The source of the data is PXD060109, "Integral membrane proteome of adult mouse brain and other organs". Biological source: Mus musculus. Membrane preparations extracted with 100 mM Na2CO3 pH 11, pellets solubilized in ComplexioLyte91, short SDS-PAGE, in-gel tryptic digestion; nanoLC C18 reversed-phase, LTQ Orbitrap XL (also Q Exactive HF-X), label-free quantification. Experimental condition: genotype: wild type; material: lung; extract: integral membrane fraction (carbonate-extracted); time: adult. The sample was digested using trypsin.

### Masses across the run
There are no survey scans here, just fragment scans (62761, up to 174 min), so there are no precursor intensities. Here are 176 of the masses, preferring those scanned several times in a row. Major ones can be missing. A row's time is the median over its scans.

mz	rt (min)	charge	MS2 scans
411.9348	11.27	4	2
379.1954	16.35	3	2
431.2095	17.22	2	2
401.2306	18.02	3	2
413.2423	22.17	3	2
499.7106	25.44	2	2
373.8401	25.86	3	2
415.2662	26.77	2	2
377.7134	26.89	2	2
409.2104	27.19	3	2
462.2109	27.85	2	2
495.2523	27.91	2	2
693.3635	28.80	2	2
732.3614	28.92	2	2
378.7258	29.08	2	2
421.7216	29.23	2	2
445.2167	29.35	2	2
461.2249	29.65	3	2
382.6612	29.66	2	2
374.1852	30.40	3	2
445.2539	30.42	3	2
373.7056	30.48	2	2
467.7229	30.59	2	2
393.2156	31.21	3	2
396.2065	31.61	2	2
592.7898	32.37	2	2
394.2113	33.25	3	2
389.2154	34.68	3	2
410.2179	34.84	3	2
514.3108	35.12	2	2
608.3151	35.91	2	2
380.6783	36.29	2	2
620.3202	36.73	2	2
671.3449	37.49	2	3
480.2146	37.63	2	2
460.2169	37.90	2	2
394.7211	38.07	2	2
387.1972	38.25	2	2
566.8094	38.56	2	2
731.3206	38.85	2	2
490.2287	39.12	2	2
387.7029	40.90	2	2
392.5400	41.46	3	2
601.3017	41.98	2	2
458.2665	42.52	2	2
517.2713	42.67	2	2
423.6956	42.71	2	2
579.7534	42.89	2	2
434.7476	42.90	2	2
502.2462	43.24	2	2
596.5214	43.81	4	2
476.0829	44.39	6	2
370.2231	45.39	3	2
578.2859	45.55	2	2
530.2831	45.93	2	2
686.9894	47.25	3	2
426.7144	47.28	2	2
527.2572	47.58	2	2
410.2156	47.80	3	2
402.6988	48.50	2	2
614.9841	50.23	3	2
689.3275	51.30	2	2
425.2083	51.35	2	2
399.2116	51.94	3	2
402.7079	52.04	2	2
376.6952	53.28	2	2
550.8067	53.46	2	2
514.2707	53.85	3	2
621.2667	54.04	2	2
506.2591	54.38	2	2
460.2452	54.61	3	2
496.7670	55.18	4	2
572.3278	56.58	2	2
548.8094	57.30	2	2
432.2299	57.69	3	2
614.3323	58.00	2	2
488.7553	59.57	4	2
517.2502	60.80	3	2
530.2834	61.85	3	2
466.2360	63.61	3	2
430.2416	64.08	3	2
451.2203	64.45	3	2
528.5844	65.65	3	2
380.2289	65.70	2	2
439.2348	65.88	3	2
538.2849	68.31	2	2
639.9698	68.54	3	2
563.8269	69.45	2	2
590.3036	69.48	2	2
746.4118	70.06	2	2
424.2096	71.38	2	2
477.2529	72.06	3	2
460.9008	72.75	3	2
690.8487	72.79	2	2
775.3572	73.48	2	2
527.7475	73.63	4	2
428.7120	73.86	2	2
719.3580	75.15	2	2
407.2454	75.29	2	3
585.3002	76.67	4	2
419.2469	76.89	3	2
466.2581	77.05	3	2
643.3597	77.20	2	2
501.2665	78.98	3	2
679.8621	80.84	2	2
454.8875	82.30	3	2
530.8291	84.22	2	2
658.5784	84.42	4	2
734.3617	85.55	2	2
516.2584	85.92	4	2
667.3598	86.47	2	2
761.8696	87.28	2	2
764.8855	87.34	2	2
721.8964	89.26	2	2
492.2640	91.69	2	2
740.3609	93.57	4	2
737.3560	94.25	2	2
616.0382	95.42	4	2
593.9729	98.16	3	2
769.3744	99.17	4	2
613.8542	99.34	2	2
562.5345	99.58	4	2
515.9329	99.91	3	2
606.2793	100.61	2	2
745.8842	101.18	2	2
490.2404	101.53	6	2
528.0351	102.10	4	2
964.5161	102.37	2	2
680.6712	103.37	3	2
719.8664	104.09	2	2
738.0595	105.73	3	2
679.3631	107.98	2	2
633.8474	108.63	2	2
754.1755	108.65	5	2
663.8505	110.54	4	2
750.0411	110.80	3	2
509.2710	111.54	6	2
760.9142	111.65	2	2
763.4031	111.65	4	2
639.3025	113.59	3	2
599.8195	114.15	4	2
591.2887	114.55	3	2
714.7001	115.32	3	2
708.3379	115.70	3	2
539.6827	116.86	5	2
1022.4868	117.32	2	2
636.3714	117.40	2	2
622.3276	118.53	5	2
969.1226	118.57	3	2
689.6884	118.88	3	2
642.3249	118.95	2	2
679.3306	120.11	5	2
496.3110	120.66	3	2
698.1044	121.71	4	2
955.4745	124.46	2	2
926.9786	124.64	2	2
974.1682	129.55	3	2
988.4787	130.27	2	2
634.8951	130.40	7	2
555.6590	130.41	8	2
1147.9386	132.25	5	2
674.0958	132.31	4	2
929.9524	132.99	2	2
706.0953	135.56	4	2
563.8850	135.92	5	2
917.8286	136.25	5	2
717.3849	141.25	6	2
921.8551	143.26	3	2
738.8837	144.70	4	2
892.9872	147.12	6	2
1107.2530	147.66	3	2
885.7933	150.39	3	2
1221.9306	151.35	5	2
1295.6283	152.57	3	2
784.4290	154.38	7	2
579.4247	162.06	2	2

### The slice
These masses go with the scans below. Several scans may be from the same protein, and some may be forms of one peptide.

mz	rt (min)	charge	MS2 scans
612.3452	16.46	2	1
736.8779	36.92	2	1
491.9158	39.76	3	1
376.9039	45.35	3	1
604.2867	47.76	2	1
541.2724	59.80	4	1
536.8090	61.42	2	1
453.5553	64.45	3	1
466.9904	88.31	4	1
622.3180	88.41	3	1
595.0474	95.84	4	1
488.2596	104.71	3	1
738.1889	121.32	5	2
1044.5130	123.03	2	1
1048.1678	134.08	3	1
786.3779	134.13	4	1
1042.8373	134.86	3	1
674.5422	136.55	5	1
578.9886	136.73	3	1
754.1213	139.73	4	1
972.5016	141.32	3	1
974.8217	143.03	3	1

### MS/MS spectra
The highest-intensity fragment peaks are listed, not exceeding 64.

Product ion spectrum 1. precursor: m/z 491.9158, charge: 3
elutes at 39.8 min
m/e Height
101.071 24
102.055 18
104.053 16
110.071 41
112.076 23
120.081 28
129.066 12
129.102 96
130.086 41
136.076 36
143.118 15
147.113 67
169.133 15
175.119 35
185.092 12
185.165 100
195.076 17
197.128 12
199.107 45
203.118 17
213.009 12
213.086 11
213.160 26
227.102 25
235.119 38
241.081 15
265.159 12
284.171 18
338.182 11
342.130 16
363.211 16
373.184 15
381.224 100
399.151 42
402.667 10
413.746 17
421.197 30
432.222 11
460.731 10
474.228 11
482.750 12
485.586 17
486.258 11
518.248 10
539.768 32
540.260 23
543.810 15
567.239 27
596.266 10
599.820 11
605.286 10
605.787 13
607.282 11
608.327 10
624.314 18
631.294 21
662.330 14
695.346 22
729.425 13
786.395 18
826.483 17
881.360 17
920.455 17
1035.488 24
Rank 1: VIPEN(+0.98)GPAAQDPHK - near certain, 99%
Source protein: 2-oxoglutarate dehydrogenase complex component E1 (Ogdh, Q60597)
Matched peaks:
- Q immonium, 101.07
- E immonium, 102.06
- H immonium, 110.07
- y1-18, 129.10
- y1-17, 130.09
- y1, 147.11
- a2, 185.17
- b2, 213.16
- y2, 284.17
- PEN(+0.98) internal, 342.13
- y3-18, 363.21
- y3, 381.22
- PEN(+0.98)G internal, 399.15
- y12^3, 421.20
- y8^2, 432.22
- y9^2, 460.73
- y10^2, 518.25
- PEN(+0.98)GPA internal, 567.24
- y5-17, 607.28
- y5, 624.31
- y12^2, 631.29
- y6, 695.35
- y9, 920.46
- y10, 1035.49

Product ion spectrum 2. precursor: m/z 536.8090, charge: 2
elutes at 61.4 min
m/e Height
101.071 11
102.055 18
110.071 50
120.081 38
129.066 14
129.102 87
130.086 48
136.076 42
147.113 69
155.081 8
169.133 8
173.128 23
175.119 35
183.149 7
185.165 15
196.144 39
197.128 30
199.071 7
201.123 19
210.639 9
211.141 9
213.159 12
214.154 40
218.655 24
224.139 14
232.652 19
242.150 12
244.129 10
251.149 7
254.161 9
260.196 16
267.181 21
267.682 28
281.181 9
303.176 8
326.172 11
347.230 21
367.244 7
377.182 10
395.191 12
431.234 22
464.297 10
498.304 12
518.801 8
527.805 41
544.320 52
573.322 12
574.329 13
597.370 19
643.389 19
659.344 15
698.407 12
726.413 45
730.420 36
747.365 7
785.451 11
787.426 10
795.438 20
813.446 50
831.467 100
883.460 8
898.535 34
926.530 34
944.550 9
Rank 1: QITSVLQQR - near certain, 99%
Source protein: Nostrin (Nostrin, Q6WKZ7)
Matched peaks:
- a1, 101.07
- y1, 175.12
- a2, 214.15
- b2-18, 224.14
- b2, 242.15
- y2, 303.18
- b3-17, 326.17
- y3, 431.23
- precursor-18^2, 527.81
- y4, 544.32
- y5, 643.39
- y6, 730.42
- y7, 831.47
- y8, 944.55
Another precursor seems to contribute: LPRPPPPEM(+15.99)PESLK, charge 3, m/z 535.29; its peaks: y1 147.11, y2 260.20, y3 347.23, b3 367.24, b4 464.30, y5 573.32

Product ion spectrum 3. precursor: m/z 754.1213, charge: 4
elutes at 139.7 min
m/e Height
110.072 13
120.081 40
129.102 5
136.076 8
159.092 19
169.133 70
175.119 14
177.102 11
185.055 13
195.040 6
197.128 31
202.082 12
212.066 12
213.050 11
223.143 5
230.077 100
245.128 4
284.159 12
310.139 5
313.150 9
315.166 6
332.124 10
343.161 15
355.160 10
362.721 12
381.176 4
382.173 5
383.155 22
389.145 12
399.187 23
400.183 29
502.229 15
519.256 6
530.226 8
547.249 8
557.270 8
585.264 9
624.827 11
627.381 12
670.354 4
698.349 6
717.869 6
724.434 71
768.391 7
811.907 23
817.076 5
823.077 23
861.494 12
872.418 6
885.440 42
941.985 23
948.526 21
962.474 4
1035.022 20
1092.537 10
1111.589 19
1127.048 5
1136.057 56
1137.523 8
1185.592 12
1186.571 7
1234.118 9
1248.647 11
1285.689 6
Rank 1: DNLGFPVSDWLFSTWHYSHPPLLER - near certain, 99%
Source protein: CAAX prenyl protease 1 homolog (Zmpste24, Q80W54)
Matched peaks:
- H immonium, 110.07
- F immonium, 120.08
- Y immonium, 136.08
- W immonium, 159.09
- PV-28 internal, 169.13
- y1, 175.12
- PV internal, 197.13
- a2, 202.08
- b2-18, 212.07
- b2-17, 213.05
- b2, 230.08
- FP internal, 245.13
- PVS internal, 284.16
- a3, 315.17
- b3, 343.16
- y6^2, 362.72
- b4-18, 382.17
- b4-17, 383.16
- SDW internal, 389.15
- PVSD internal, 399.19
- b4, 400.18
- SDWL internal, 502.23
- a5, 519.26
- b5-17, 530.23
- b5, 547.25
- PVSDW internal, 585.26
- y10^2, 624.83
- y5, 627.38
- PVSDWL internal, 698.35
- y11^2, 717.87
- y6, 724.43
- y12^2, 768.39
- y13^2, 811.91
- y20^3, 823.08
- y7, 861.49
- y14^2, 885.44
- y15^2, 941.99
- y8, 948.53
- y16^2, 1035.02
- y17^2, 1092.54
- y9, 1111.59
- y18-18^2, 1127.05
- y18^2, 1136.06
- y19^2, 1185.59
- y20^2, 1234.12
- y10, 1248.65

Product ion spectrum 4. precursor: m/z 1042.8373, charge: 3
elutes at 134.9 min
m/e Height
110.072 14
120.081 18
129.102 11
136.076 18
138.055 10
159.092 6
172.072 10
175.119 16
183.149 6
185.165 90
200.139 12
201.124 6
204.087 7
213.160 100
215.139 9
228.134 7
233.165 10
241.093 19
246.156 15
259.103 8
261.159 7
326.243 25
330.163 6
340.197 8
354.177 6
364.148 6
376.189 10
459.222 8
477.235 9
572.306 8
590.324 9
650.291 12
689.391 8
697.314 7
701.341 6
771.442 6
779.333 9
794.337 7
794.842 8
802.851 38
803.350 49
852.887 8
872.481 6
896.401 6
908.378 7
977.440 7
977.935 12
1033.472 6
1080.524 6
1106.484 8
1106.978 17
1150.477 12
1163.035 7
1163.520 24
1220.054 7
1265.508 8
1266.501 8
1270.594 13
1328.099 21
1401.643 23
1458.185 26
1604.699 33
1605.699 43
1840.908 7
Rank 1: IVLFDTLLEEYSVPNKDNQEESGMEAR - near certain, 99%
Source protein: CAAX prenyl protease 1 homolog (Zmpste24, Q80W54)
Matched peaks:
- F immonium, 120.08
- Y immonium, 136.08
- y1, 175.12
- a2, 185.17
- b2, 213.16
- TL internal, 215.14
- LF-28 internal, 233.17
- y2, 246.16
- LF internal, 261.16
- b3, 326.24
- DTL internal, 330.16
- PNK internal, 340.20
- FDT internal, 364.15
- LFD internal, 376.19
- LFDT internal, 477.24
- y6, 650.29
- b6, 689.39
- y7, 779.33
- y14-17^2, 794.34
- y14-17^2 13C, 794.84
- y14^2, 802.85
- y14^2 13C, 803.35
- y8, 908.38
- y17^2, 977.44
- y17^2 13C, 977.94
- y19^2, 1106.48
- y19^2 13C, 1106.98
- y10, 1150.48
- y11, 1265.51
- y11 13C, 1266.50
- y14, 1604.70
- y14 13C, 1605.70

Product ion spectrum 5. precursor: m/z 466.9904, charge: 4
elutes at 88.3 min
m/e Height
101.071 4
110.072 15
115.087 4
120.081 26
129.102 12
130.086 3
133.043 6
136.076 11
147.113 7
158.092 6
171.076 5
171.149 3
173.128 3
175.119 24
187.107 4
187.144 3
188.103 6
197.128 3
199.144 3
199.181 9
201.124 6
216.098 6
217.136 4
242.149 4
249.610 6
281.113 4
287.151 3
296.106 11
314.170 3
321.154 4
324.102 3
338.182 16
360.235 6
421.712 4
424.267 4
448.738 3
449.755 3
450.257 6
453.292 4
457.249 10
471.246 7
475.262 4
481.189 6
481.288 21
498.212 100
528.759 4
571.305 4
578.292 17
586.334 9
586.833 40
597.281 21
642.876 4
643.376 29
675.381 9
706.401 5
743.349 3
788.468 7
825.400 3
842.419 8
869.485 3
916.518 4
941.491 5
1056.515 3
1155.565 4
Rank 1: NTFHKDVVVDLVC(+57.02)YR - near certain, 99%
Source protein: 2-oxoglutarate dehydrogenase complex component E1 (Ogdh, Q60597)
Matched peaks:
- H immonium, 110.07
- F immonium, 120.08
- C(cam) immonium, 133.04
- Y immonium, 136.08
- y1-17, 158.09
- VV-28 internal, 171.15
- y1, 175.12
- a2, 188.10
- VV internal, 199.14
- b2, 216.10
- y3^2, 249.61
- C(+57.02)Y-28 internal, 296.11
- DVV internal, 314.17
- y2-17, 321.15
- C(+57.02)Y internal, 324.10
- y2, 338.18
- b7^2, 421.71
- b8^2, 471.25
- y3-17, 481.19
- y3, 498.21
- b10^2, 578.29
- y4, 597.28
- b6, 743.35
- y6, 825.40
- b7, 842.42
- b8, 941.49

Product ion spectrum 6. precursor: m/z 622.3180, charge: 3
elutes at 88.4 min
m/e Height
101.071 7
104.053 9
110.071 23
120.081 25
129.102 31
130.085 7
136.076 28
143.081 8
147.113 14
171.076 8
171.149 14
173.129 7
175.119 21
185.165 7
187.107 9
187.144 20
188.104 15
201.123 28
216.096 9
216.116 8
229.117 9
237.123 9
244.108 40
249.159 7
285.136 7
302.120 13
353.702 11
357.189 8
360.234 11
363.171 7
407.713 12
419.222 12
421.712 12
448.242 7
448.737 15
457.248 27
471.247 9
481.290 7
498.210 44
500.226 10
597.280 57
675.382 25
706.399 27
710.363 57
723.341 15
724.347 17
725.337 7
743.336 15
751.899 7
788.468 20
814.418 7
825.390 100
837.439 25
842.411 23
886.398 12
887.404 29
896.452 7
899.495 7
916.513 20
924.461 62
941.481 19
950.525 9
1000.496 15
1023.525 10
Same neutral mass as scan 5, in a different charge state and at about the same time. Recurring here: scan 5's b7, b7^2, b8, b8^2, y1, y3, y4 and y6.
Rank 1: NTFHKDVVVDLVC(+57.02)YR - near certain, 99%
Source protein: 2-oxoglutarate dehydrogenase complex component E1 (Ogdh, Q60597)
Matched peaks:
- H immonium, 110.07
- F immonium, 120.08
- Y immonium, 136.08
- y1, 175.12
- a2, 188.10
- DL-28 internal, 201.12
- b2, 216.10
- DL internal, 229.12
- FH internal, 285.14
- b3, 363.17
- b7^2, 421.71
- b8^2, 471.25
- y3, 498.21
- b4, 500.23
- y4, 597.28
- y5, 710.36
- b6-18, 725.34
- b6, 743.34
- y12^2, 751.90
- a7, 814.42
- y6, 825.39
- b7, 842.41
- y7, 924.46
- b8, 941.48
- y8, 1023.53

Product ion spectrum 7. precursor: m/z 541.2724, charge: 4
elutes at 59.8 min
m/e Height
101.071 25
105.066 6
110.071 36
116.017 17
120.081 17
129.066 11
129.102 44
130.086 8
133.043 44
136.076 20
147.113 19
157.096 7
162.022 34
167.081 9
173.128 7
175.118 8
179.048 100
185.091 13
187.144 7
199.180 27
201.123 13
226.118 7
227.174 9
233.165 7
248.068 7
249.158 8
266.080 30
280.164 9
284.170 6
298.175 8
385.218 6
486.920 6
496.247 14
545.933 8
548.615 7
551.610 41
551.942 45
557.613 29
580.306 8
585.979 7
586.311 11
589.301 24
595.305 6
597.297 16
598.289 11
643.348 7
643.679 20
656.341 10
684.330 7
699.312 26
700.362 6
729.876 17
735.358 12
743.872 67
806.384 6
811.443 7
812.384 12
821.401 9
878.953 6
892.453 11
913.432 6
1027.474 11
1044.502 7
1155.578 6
Rank 1: VERPDSQTNKPPHPSLLSC(+57.02) - near certain, 99%
Source protein: ATPase family AAA domain-containing protein 3A (Atad3a, Q925I1)
Matched peaks:
- Q immonium, 101.07
- H immonium, 110.07
- C(cam) immonium, 133.04
- y1, 179.05
- a2, 201.12
- y2-18, 248.07
- y2, 266.08
- PSL-18 internal, 280.16
- PSL internal, 298.18
- b3, 385.22
- b13^3, 496.25
- b15^3, 557.61
- b16^3, 595.31
- b5, 597.30
- b6, 684.33
- b13-17^2, 735.36
- b13^2, 743.87
- b7, 812.38
- b16^2, 892.45
- b8, 913.43
- b9, 1027.47
- b10, 1155.58

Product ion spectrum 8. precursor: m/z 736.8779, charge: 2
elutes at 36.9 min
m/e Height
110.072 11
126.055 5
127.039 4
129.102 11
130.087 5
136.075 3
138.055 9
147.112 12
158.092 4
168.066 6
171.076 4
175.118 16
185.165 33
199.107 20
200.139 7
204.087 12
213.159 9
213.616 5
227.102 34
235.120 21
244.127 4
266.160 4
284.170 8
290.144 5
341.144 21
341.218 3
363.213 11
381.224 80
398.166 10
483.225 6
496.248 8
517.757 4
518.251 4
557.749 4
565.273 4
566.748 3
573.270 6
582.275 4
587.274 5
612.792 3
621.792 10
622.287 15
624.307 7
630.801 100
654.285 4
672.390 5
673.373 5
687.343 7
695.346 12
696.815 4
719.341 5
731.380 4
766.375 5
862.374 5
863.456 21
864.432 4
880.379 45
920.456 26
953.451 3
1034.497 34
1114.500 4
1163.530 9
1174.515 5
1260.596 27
Compared with scan 1, the neutral mass is about 0.98 Da lighter. Recurring here: scan 1's b2, y1, y2, y3, y5, y6 and y9. Moved by the same mass, divided by the ion's charge: that scan's y10 to 1034.50, y10^2 to 517.76, y12^2 to 630.80.
Rank 1: VIPENGPAAQDPHK - near certain, 99%
Source protein: 2-oxoglutarate dehydrogenase complex component E1 (Ogdh, Q60597)
Matched peaks:
- H immonium, 110.07
- y1-18, 129.10
- y1-17, 130.09
- y1, 147.11
- a2, 185.17
- PE-28 internal, 199.11
- b2, 213.16
- PE internal, 227.10
- PH internal, 235.12
- y2-18, 266.16
- y2, 284.17
- PEN internal, 341.14
- y3-18, 363.21
- y3, 381.22
- PENG internal, 398.17
- y4, 496.25
- y10^2, 517.76
- y11-18^2, 573.27
- y11^2, 582.28
- y12-18^2, 621.79
- y12-17^2, 622.29
- y5, 624.31
- y12^2, 630.80
- y13^2, 687.34
- y6, 695.35
- y7, 766.38
- y9, 920.46
- y10, 1034.50
- y11, 1163.53
- y12, 1260.60

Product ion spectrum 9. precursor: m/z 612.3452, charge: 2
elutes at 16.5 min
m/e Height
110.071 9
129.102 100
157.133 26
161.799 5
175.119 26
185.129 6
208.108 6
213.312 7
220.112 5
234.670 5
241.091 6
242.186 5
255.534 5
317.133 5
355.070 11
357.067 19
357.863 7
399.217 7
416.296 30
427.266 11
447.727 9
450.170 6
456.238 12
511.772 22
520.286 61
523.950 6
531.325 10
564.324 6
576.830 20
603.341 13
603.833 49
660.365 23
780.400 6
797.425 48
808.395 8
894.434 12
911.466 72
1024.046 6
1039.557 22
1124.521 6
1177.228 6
Rank 1: ALKNHEDKIR - near certain, 99%
Source protein: EH domain-containing protein 1 (Ehd1, Q9WVK4)
Matched peaks:
- H immonium, 110.07
- a2, 157.13
- y1, 175.12
- b2, 185.13
- LK internal, 242.19
- y6^2, 399.22
- y3, 416.30
- b4, 427.27
- y7-17^2, 447.73
- y7^2, 456.24
- y8-17^2, 511.77
- y8^2, 520.29
- y4, 531.33
- b5, 564.32
- y9^2, 576.83
- precursor-18^2, 603.34
- precursor-17^2, 603.83
- y5, 660.37
- y6-17, 780.40
- y6, 797.43
- b7, 808.40
- y7-17, 894.43
- y7, 911.47
- y8, 1039.56

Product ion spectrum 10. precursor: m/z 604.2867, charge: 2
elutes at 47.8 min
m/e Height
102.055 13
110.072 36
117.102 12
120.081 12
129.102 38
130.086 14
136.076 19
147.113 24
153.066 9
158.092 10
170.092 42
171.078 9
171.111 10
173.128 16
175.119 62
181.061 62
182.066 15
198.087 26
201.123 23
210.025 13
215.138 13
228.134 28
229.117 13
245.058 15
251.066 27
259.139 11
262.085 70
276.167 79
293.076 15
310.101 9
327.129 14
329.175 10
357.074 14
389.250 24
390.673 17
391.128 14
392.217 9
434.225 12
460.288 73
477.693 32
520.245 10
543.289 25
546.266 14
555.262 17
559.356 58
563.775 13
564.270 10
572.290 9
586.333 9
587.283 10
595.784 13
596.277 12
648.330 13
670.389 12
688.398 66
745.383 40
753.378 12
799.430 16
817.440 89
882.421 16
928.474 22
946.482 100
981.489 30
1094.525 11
Rank 1: NM(+15.99)EEEVAITR - near certain, 99%
Source protein: 2-oxoglutarate dehydrogenase complex component E1 (Ogdh, Q60597)
Matched peaks:
- E immonium, 102.06
- y1-17, 158.09
- VA internal, 171.11
- y1, 175.12
- b2-64, 198.09
- EV-28 internal, 201.12
- IT internal, 215.14
- EV internal, 229.12
- b2-17, 245.06
- y2-17, 259.14
- b2, 262.09
- y2, 276.17
- b3-64, 327.13
- y3, 389.25
- b3, 391.13
- y4, 460.29
- y5, 559.36
- y6-18, 670.39
- y6, 688.40
- y7-18, 799.43
- y7, 817.44
- y8-18, 928.47
- y8, 946.48

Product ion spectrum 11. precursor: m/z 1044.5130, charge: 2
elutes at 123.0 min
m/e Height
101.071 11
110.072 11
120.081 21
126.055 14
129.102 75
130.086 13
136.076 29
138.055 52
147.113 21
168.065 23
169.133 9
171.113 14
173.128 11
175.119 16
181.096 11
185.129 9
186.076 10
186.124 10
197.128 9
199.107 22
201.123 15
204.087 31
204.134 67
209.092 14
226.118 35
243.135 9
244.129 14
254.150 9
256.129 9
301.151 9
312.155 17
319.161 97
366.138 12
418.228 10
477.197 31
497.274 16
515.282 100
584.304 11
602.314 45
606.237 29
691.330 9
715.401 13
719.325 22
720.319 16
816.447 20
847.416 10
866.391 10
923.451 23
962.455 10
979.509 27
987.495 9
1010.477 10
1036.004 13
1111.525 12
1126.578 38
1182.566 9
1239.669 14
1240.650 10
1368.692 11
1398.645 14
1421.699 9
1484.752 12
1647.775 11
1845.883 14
Rank 1: DKPTYDEIFYTLSPVN(+0.98)GK - near certain, 99%
Source protein: EH domain-containing protein 1 (Ehd1, Q9WVK4)
Matched peaks:
- F immonium, 120.08
- y1-18, 129.10
- y1-17, 130.09
- Y immonium, 136.08
- y1, 147.11
- PV-28 internal, 169.13
- PT-28 internal, 171.11
- LS-28 internal, 173.13
- PT-18 internal, 181.10
- y2-18, 186.12
- PV internal, 197.13
- PT internal, 199.11
- LS internal, 201.12
- y2, 204.13
- b2-18, 226.12
- EI internal, 243.14
- b2, 244.13
- y3-18, 301.15
- PVN(+0.98) internal, 312.16
- y3, 319.16
- y4, 418.23
- PTYD internal, 477.20
- y5, 515.28
- y6-18, 584.30
- y6, 602.31
- PTYDE internal, 606.24
- y7, 715.40
- PTYDEI internal, 719.33
- b6, 720.32
- y8, 816.45
- b8, 962.46
- y9, 979.51
- precursor-17^2, 1036.00
- y10, 1126.58
- y11, 1239.67
- y12, 1368.69

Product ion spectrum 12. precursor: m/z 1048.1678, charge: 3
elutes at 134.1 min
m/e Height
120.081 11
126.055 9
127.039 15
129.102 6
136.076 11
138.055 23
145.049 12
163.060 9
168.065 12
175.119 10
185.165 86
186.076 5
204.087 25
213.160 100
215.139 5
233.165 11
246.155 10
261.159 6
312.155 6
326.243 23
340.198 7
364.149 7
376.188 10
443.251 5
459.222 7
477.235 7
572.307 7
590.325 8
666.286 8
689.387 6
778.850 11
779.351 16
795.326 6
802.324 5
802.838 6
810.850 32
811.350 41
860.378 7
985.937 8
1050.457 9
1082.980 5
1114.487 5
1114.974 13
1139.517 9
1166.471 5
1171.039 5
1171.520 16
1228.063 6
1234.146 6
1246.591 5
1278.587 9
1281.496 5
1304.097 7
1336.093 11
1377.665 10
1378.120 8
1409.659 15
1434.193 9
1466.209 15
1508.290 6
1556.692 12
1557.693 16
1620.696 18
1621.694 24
Compared with scan 4, this peptide measures about 15.99 Da heavier. The peaks in common include scan 4's b2, b3, b6, y1 and y2. Moved by the same mass: that scan's y6 to 666.29, y7 to 795.33, y10 to 1166.47, y11 to 1281.50, y14 to 1620.70.
Rank 1: IVLFDTLLEEYSVPNKDNQEESGM(+15.99)EAR - near certain, 99%
Source protein: CAAX prenyl protease 1 homolog (Zmpste24, Q80W54)
Matched peaks:
- F immonium, 120.08
- Y immonium, 136.08
- y1, 175.12
- a2, 185.17
- b2, 213.16
- TL internal, 215.14
- LF-28 internal, 233.17
- y2, 246.16
- LF internal, 261.16
- b3, 326.24
- PNK internal, 340.20
- FDT internal, 364.15
- LFD internal, 376.19
- DTLL internal, 443.25
- LFDT internal, 477.24
- y6, 666.29
- b6, 689.39
- y14-64^2, 778.85
- y14-64^2 13C, 779.35
- y7, 795.33
- y14^2, 810.85
- y14^2 13C, 811.35
- y15^2, 860.38
- y10, 1166.47
- y11, 1281.50
- y14-64, 1556.69
- y14-64 13C, 1557.69
- y14, 1620.70
- y14 13C, 1621.69

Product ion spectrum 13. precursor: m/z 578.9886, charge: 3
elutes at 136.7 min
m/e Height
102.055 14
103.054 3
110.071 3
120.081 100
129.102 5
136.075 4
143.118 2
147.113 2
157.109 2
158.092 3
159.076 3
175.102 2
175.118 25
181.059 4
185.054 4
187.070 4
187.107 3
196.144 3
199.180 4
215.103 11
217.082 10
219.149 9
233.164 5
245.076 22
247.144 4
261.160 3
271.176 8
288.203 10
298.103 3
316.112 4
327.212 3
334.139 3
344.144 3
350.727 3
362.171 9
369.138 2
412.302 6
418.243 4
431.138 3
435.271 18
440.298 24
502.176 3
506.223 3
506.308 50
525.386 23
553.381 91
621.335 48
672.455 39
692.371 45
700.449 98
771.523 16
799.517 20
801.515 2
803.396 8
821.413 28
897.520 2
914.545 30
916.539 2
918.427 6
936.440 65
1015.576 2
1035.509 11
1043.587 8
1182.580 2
Rank 1: RGLLLFVDEADAFLR - near certain, 99%
Source protein: ATPase family AAA domain-containing protein 3A (Atad3a, Q925I1)
Matched peaks:
- E immonium, 102.06
- F immonium, 120.08
- y1-18, 157.11
- y1-17, 158.09
- AD-28 internal, 159.08
- y1, 175.12
- AD internal, 187.07
- VD-28 internal, 187.11
- VD internal, 215.10
- DE-28 internal, 217.08
- FV-28 internal, 219.15
- LF-28 internal, 233.16
- DE internal, 245.08
- FV internal, 247.14
- LF internal, 261.16
- y2-17, 271.18
- y2, 288.20
- DEA-18 internal, 298.10
- DEA internal, 316.11
- b3, 327.21
- DAF internal, 334.14
- VDE internal, 344.14
- b6^2, 350.73
- FVD internal, 362.17
- a4, 412.30
- y3-17, 418.24
- DEAD internal, 431.14
- y3, 435.27
- b4, 440.30
- y4, 506.31
- a5, 525.39
- b5, 553.38
- y5, 621.34
- a6, 672.46
- y6, 692.37
- b6, 700.45
- a7, 771.52
- b7, 799.52
- y7-18, 803.40
- y7, 821.41
- b8-17, 897.52
- b8, 914.55
- y8-18, 918.43
- y8, 936.44
- y9, 1035.51
- b9, 1043.59
- y10, 1182.58

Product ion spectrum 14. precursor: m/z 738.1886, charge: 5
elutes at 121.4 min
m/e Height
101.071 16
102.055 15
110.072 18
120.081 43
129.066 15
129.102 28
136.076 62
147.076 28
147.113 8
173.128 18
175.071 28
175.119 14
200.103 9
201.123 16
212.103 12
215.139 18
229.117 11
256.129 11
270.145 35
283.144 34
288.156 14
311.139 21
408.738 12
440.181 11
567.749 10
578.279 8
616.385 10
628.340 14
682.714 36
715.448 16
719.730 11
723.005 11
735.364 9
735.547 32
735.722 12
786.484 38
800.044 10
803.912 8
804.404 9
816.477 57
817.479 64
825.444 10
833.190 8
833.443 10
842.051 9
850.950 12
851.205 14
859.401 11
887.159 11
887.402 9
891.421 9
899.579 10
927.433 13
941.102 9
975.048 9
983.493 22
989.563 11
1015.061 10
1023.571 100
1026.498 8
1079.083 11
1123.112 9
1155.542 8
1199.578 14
Rank 1: SSLATM(+15.99)AHAQSLVEAQPNVDKLVEDHLAVQSLIR - very likely, 90%
Source protein: 2-oxoglutarate dehydrogenase complex component E1 (Ogdh, Q60597)
Matched peaks:
- Q immonium, 101.07
- E immonium, 102.06
- H immonium, 110.07
- a2, 147.08
- b2, 175.07
- y1, 175.12
- b3-18, 270.15
- b3, 288.16
- y5, 616.39
- y18^3, 682.71
- y6, 715.45
- y7, 786.48
- y8, 899.58
- y17^2, 975.05
- y18-17^2, 1015.06
- y18^2, 1023.57
- y19-17^2, 1079.08
- y20^2, 1123.11

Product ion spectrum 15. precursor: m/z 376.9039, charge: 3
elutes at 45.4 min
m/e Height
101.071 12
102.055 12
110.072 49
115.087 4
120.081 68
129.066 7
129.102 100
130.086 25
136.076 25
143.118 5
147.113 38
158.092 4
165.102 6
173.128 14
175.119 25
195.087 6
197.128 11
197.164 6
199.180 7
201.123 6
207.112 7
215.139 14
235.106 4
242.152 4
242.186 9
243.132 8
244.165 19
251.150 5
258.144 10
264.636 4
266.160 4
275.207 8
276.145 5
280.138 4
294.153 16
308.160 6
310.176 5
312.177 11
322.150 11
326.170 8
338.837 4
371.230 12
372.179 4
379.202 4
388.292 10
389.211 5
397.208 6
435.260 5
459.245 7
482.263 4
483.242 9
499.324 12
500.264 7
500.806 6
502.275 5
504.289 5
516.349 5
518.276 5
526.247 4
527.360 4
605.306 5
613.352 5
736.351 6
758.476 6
Rank 1: KLEELQLKK - near certain, 99%
Source protein: Serine/threonine-protein phosphatase 2A 56 kDa regulatory subunit alpha isoform (Ppp2r5a, Q6PD03)
Matched peaks:
- Q immonium, 101.07
- E immonium, 102.06
- y1-18, 129.10
- y1-17, 130.09
- y1, 147.11
- b2, 242.19
- y2, 275.21
- b3, 371.23
- LEE internal, 372.18
- y3, 388.29
- y7-18^2, 435.26
- b4-18, 482.26
- b4-17, 483.24
- y4-17, 499.32
- y8^2, 500.81
- y4, 516.35
- b5, 613.35
- y6, 758.48

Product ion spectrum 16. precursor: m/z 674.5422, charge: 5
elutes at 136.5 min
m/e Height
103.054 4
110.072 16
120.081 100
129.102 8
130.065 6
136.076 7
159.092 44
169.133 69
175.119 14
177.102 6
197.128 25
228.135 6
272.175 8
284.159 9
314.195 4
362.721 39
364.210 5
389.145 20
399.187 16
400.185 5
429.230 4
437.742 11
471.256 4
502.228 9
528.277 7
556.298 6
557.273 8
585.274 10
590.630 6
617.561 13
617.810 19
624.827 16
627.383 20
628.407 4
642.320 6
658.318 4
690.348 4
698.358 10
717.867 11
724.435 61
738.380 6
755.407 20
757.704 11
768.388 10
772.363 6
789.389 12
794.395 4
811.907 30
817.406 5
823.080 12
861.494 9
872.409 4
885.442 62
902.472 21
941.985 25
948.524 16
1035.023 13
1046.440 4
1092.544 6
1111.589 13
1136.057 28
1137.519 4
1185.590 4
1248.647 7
Relative to scan 3, this peptide measures about 355.22 Da heavier. The peaks in common include that scan's y13^2, y14^2, y15^2, y16^2, y17^2, y18^2, y19^2 and y20^3. Moved by the same mass: scan 3's b4 to 755.41 (b7 here), b5 to 902.47 (b8 here).
Rank 1: LNKDNLGFPVSDWLFSTWHYSHPPLLER - near certain, 98%
Source protein: CAAX prenyl protease 1 homolog (Zmpste24, Q80W54)
Matched peaks:
- H immonium, 110.07
- F immonium, 120.08
- Y immonium, 136.08
- W immonium, 159.09
- PV-28 internal, 169.13
- y1, 175.12
- PV internal, 197.13
- b2, 228.14
- PVS internal, 284.16
- y5^2, 314.20
- y6^2, 362.72
- SDW internal, 389.15
- PVSD internal, 399.19
- DNLG internal, 400.19
- b4, 471.26
- SDWL internal, 502.23
- y9^2, 556.30
- y14^3, 590.63
- y10^2, 624.83
- y5, 627.38
- b12-17^2, 642.32
- y16^3, 690.35
- y11^2, 717.87
- y6, 724.44
- b7-17, 738.38
- b7, 755.41
- y18^3, 757.70
- y12^2, 768.39
- y13^2, 811.91
- y20^3, 823.08
- y7, 861.49
- y14^2, 885.44
- b8, 902.47
- y15^2, 941.99
- y8, 948.52
- y16^2, 1035.02
- y17^2, 1092.54
- y9, 1111.59
- y18^2, 1136.06
- y19^2, 1185.59
- y10, 1248.65

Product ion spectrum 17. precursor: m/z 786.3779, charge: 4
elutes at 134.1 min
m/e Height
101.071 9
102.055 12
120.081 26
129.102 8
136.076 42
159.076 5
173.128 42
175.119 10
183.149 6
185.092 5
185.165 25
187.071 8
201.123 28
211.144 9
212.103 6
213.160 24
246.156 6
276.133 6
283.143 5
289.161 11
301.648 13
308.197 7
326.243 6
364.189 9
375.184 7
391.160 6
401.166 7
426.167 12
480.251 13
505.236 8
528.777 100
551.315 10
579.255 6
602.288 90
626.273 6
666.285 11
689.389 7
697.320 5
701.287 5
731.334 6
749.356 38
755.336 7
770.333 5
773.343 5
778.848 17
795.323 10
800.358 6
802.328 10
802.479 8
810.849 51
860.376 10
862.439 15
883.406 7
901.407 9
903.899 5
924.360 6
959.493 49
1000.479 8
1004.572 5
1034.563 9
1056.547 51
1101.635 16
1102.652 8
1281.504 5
The same neutral mass as scan 12, at another charge and at about the same time. Recurring here: scan 12's b6, y1, y2, y6, y7, y11, y14^2 and y15^2.
Rank 1: IVLFDTLLEEYSVPNKDNQEESGM(+15.99)EAR - near certain, 99%
Source protein: CAAX prenyl protease 1 homolog (Zmpste24, Q80W54)
Matched peaks:
- Q immonium, 101.07
- E immonium, 102.06
- F immonium, 120.08
- Y immonium, 136.08
- y1, 175.12
- a2, 185.17
- b2, 213.16
- y2, 246.16
- b3, 326.24
- y5, 579.26
- y6, 666.29
- b6, 689.39
- PNKDNQ internal, 697.32
- y7-64, 731.33
- y14-64^2, 778.85
- y7, 795.32
- y14-17^2, 802.33
- b7, 802.48
- y14^2, 810.85
- y15^2, 860.38
- y16^2, 903.90
- y8, 924.36
- y11, 1281.50
Another precursor seems to contribute: TVYFDFQVGEDPPLFPSENR, charge 3, m/z 786.37; its peaks: b2 201.12, y2 289.16, b3 364.19, y4 505.24, y5 602.29, y6 749.36, y7 862.44, b7 901.41, y8 959.49, b8 1000.48, y9 1056.55

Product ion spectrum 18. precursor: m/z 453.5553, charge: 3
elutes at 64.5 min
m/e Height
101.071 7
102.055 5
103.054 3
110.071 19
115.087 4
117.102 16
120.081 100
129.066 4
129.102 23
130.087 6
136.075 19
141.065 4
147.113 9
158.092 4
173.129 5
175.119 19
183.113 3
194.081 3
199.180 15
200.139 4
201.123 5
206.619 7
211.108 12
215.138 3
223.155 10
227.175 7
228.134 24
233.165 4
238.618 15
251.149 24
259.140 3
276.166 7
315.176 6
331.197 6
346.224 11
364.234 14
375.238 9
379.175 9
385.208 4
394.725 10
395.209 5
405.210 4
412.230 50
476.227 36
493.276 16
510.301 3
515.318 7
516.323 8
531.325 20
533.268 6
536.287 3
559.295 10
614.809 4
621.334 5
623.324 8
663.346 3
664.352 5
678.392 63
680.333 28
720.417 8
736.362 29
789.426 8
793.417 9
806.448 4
Rank 1: HLIEQDFPGM(+15.99)R - near certain, 99%
Source protein: EH domain-containing protein 1 (Ehd1, Q9WVK4)
Matched peaks:
- Q immonium, 101.07
- E immonium, 102.06
- H immonium, 110.07
- F immonium, 120.08
- y1-17, 158.09
- y1, 175.12
- y4-64^2, 206.62
- a2, 223.16
- y4^2, 238.62
- b2, 251.15
- y3-64, 315.18
- b3-18, 346.22
- b3, 364.23
- y3, 379.18
- y4-64, 412.23
- y4, 476.23
- b4, 493.28
- y5-64, 559.30
- b5, 621.33
- b6, 736.36

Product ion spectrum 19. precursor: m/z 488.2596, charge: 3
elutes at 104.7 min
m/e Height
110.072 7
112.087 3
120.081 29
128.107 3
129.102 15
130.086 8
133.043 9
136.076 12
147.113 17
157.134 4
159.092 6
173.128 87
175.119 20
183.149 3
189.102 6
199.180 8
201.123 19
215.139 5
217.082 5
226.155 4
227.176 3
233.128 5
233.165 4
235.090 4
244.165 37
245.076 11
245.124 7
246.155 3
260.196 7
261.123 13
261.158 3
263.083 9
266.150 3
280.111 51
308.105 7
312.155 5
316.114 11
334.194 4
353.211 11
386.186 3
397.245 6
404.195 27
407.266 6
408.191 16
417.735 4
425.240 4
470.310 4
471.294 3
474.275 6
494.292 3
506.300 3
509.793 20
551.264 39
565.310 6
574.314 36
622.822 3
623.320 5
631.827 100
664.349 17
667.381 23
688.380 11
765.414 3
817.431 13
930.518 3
Rank 1: SLDEAIEFINRR - near certain, 99%
Source protein: Aldehyde dehydrogenase family 3 member B2 (Aldh3b2, E9Q3E1)
Matched peaks:
- R-17 immonium, 112.09
- F immonium, 120.08
- a2, 173.13
- y1, 175.12
- b2, 201.12
- DE-28 internal, 217.08
- FI-28 internal, 233.17
- DE internal, 245.08
- FI internal, 261.16
- DEA internal, 316.11
- y5^2, 353.21
- y6^2, 417.74
- y7^2, 474.28
- y8^2, 509.79
- y9-18^2, 565.31
- y9^2, 574.31
- y10-18^2, 622.82
- y10-17^2, 623.32
- y10^2, 631.83
- y6-17, 817.43
- y7-17, 930.52

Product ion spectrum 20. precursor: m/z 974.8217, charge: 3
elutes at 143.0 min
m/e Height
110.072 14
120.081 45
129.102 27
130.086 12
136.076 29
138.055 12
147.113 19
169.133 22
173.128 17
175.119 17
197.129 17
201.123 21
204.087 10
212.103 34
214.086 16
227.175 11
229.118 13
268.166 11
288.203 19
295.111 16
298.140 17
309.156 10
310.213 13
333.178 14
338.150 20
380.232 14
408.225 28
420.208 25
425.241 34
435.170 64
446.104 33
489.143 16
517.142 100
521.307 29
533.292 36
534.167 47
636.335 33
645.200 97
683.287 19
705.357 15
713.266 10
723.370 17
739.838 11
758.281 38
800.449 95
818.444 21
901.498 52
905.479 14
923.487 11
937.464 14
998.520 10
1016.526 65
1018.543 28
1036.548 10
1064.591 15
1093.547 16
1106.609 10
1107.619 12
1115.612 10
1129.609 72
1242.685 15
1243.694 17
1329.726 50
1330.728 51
Rank 1: FM(+15.99)C(+47.98)AQLPNPVLDSISIIDTPGILSGEK - very likely, 90%
Source protein: EH domain-containing protein 1 (Ehd1, Q9WVK4)
Matched peaks:
- F immonium, 120.08
- y1-18, 129.10
- y1-17, 130.09
- y1, 147.11
- PV-28 internal, 169.13
- SI-28 internal, 173.13
- PV internal, 197.13
- SI internal, 201.12
- PN internal, 212.10
- II internal, 227.18
- LD internal, 229.12
- PGI internal, 268.17
- b2, 295.11
- PNP internal, 309.16
- PVL internal, 310.21
- y3, 333.18
- PNPV internal, 408.23
- y4, 420.21
- PVLD internal, 425.24
- b3, 446.10
- a4, 489.14
- b4, 517.14
- PNPVL internal, 521.31
- y5, 533.29
- PNPVLD internal, 636.34
- b5, 645.20
- b6, 758.28
- y8, 800.45
- y9, 901.50
- y10-18, 998.52
- y10, 1016.53
- y11, 1129.61
- y12, 1242.69
- y12 13C, 1243.69
- y13, 1329.73
- y13 13C, 1330.73

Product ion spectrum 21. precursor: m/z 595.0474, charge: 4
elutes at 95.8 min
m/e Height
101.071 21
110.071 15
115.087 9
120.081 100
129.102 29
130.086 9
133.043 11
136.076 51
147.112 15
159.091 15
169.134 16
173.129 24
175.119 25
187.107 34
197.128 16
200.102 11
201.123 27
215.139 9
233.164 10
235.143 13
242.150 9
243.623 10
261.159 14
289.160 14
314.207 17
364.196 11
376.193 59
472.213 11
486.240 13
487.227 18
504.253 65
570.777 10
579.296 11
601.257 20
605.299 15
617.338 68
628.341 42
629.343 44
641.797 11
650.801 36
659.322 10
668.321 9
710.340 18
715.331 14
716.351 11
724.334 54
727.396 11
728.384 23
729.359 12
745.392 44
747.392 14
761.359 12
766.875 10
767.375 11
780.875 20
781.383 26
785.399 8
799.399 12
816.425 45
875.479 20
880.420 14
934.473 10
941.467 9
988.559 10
Rank 1: no peptide assigned

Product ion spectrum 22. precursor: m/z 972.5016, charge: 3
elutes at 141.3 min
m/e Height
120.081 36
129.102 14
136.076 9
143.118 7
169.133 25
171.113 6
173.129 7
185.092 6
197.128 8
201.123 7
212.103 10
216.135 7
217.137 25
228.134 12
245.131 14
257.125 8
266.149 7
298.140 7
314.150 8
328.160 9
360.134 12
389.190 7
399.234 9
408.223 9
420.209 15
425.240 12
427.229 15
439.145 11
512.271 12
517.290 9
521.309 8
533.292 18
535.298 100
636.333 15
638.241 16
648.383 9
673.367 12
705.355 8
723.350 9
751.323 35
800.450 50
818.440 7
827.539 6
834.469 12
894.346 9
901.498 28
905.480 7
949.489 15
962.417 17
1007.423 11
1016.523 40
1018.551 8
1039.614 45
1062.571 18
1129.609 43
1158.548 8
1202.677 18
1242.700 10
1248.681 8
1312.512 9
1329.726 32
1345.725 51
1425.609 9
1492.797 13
Compared with scan 20, this peptide measures about 6.96 Da lighter. Recurring here: scan 20's y4, y5, y8, y9, y10, y11, y12 and y13. Shifted by that mass: that scan's b3 to 439.15, b5 to 638.24, b6 to 751.32.
Rank 1: FMC(+57.02)AQLPNPVLDSISIIDTPGILSGEK - near certain, 99%
Source protein: EH domain-containing protein 1 (Ehd1, Q9WVK4)
Matched peaks:
- F immonium, 120.08
- y1-18, 129.10
- C(+57.02)AQ internal, 360.13
- PNPV internal, 408.22
- y4, 420.21
- PVLD internal, 425.24
- b3, 439.15
- PVLDS internal, 512.27
- PNPVL internal, 521.31
- y5, 533.29
- PNPVLD internal, 636.33
- b5, 638.24
- b6, 751.32
- y8, 800.45
- y9, 901.50
- b8, 962.42
- y10, 1016.52
- y11, 1129.61
- b10, 1158.55
- y12, 1242.70
- y13, 1329.73
Another precursor seems to contribute: IMSSPWGEM(+15.99)YNIFPSVLDWIPGPHK, charge 3, m/z 973.14; its peaks: b2 245.13, y5 535.30, y6 648.38, y8 949.49, y9 1062.57, y12 1345.73, b12 1425.61, y13 1492.80

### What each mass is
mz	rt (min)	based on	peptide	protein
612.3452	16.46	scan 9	ALKNHEDKIR	Ehd1
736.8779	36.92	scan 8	VIPENGPAAQDPHK	Ogdh
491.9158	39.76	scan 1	VIPEN(+0.98)GPAAQDPHK	Ogdh
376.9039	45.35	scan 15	KLEELQLKK	Ppp2r5a
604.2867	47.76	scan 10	NM(+15.99)EEEVAITR	Ogdh
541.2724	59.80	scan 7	VERPDSQTNKPPHPSLLSC(+57.02)	Atad3a
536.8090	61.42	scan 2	QITSVLQQR	Nostrin
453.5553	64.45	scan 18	HLIEQDFPGM(+15.99)R	Ehd1
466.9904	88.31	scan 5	NTFHKDVVVDLVC(+57.02)YR	Ogdh
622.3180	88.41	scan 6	NTFHKDVVVDLVC(+57.02)YR	Ogdh
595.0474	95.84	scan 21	not assigned	-
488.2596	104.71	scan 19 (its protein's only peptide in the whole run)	SLDEAIEFINRR	Aldh3b2 (rests on one peptide)
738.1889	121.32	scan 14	SSLATM(+15.99)AHAQSLVEAQPNVDKLVEDHLAVQSLIR	Ogdh
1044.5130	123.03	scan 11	DKPTYDEIFYTLSPVN(+0.98)GK	Ehd1
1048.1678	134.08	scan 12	IVLFDTLLEEYSVPNKDNQEESGM(+15.99)EAR	Zmpste24
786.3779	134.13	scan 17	IVLFDTLLEEYSVPNKDNQEESGM(+15.99)EAR	Zmpste24
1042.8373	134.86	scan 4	IVLFDTLLEEYSVPNKDNQEESGMEAR	Zmpste24
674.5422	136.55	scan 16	LNKDNLGFPVSDWLFSTWHYSHPPLLER	Zmpste24
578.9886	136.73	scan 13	RGLLLFVDEADAFLR	Atad3a
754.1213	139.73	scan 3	DNLGFPVSDWLFSTWHYSHPPLLER	Zmpste24
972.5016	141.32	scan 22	FMC(+57.02)AQLPNPVLDSISIIDTPGILSGEK	Ehd1
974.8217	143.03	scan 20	FM(+15.99)C(+47.98)AQLPNPVLDSISIIDTPGILSGEK	Ehd1

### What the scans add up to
- Scans 1, 5, 6, 8, 10 and 14: 4 peptides of 2-oxoglutarate dehydrogenase complex component E1 (Ogdh, Q60597). These scans cover residues 102-135, 495-509, 884-897 and 920-929 of its 1023 residues.
- Scans 3, 4, 12, 16 and 17: 3 peptides of CAAX prenyl protease 1 homolog (Zmpste24, Q80W54). These scans cover residues 277-303 and 438-465 of its 475 residues.
- Scans 7 and 13: 2 peptides of ATPase family AAA domain-containing protein 3A (Atad3a, Q925I1). These scans cover residues 403-417 and 573-591 of its 591 residues.
- Scans 9, 11, 18, 20 and 22: 4 peptides of EH domain-containing protein 1 (Ehd1, Q9WVK4). These scans cover residues 77-87, 136-162, 206-215 and 444-461 of its 534 residues.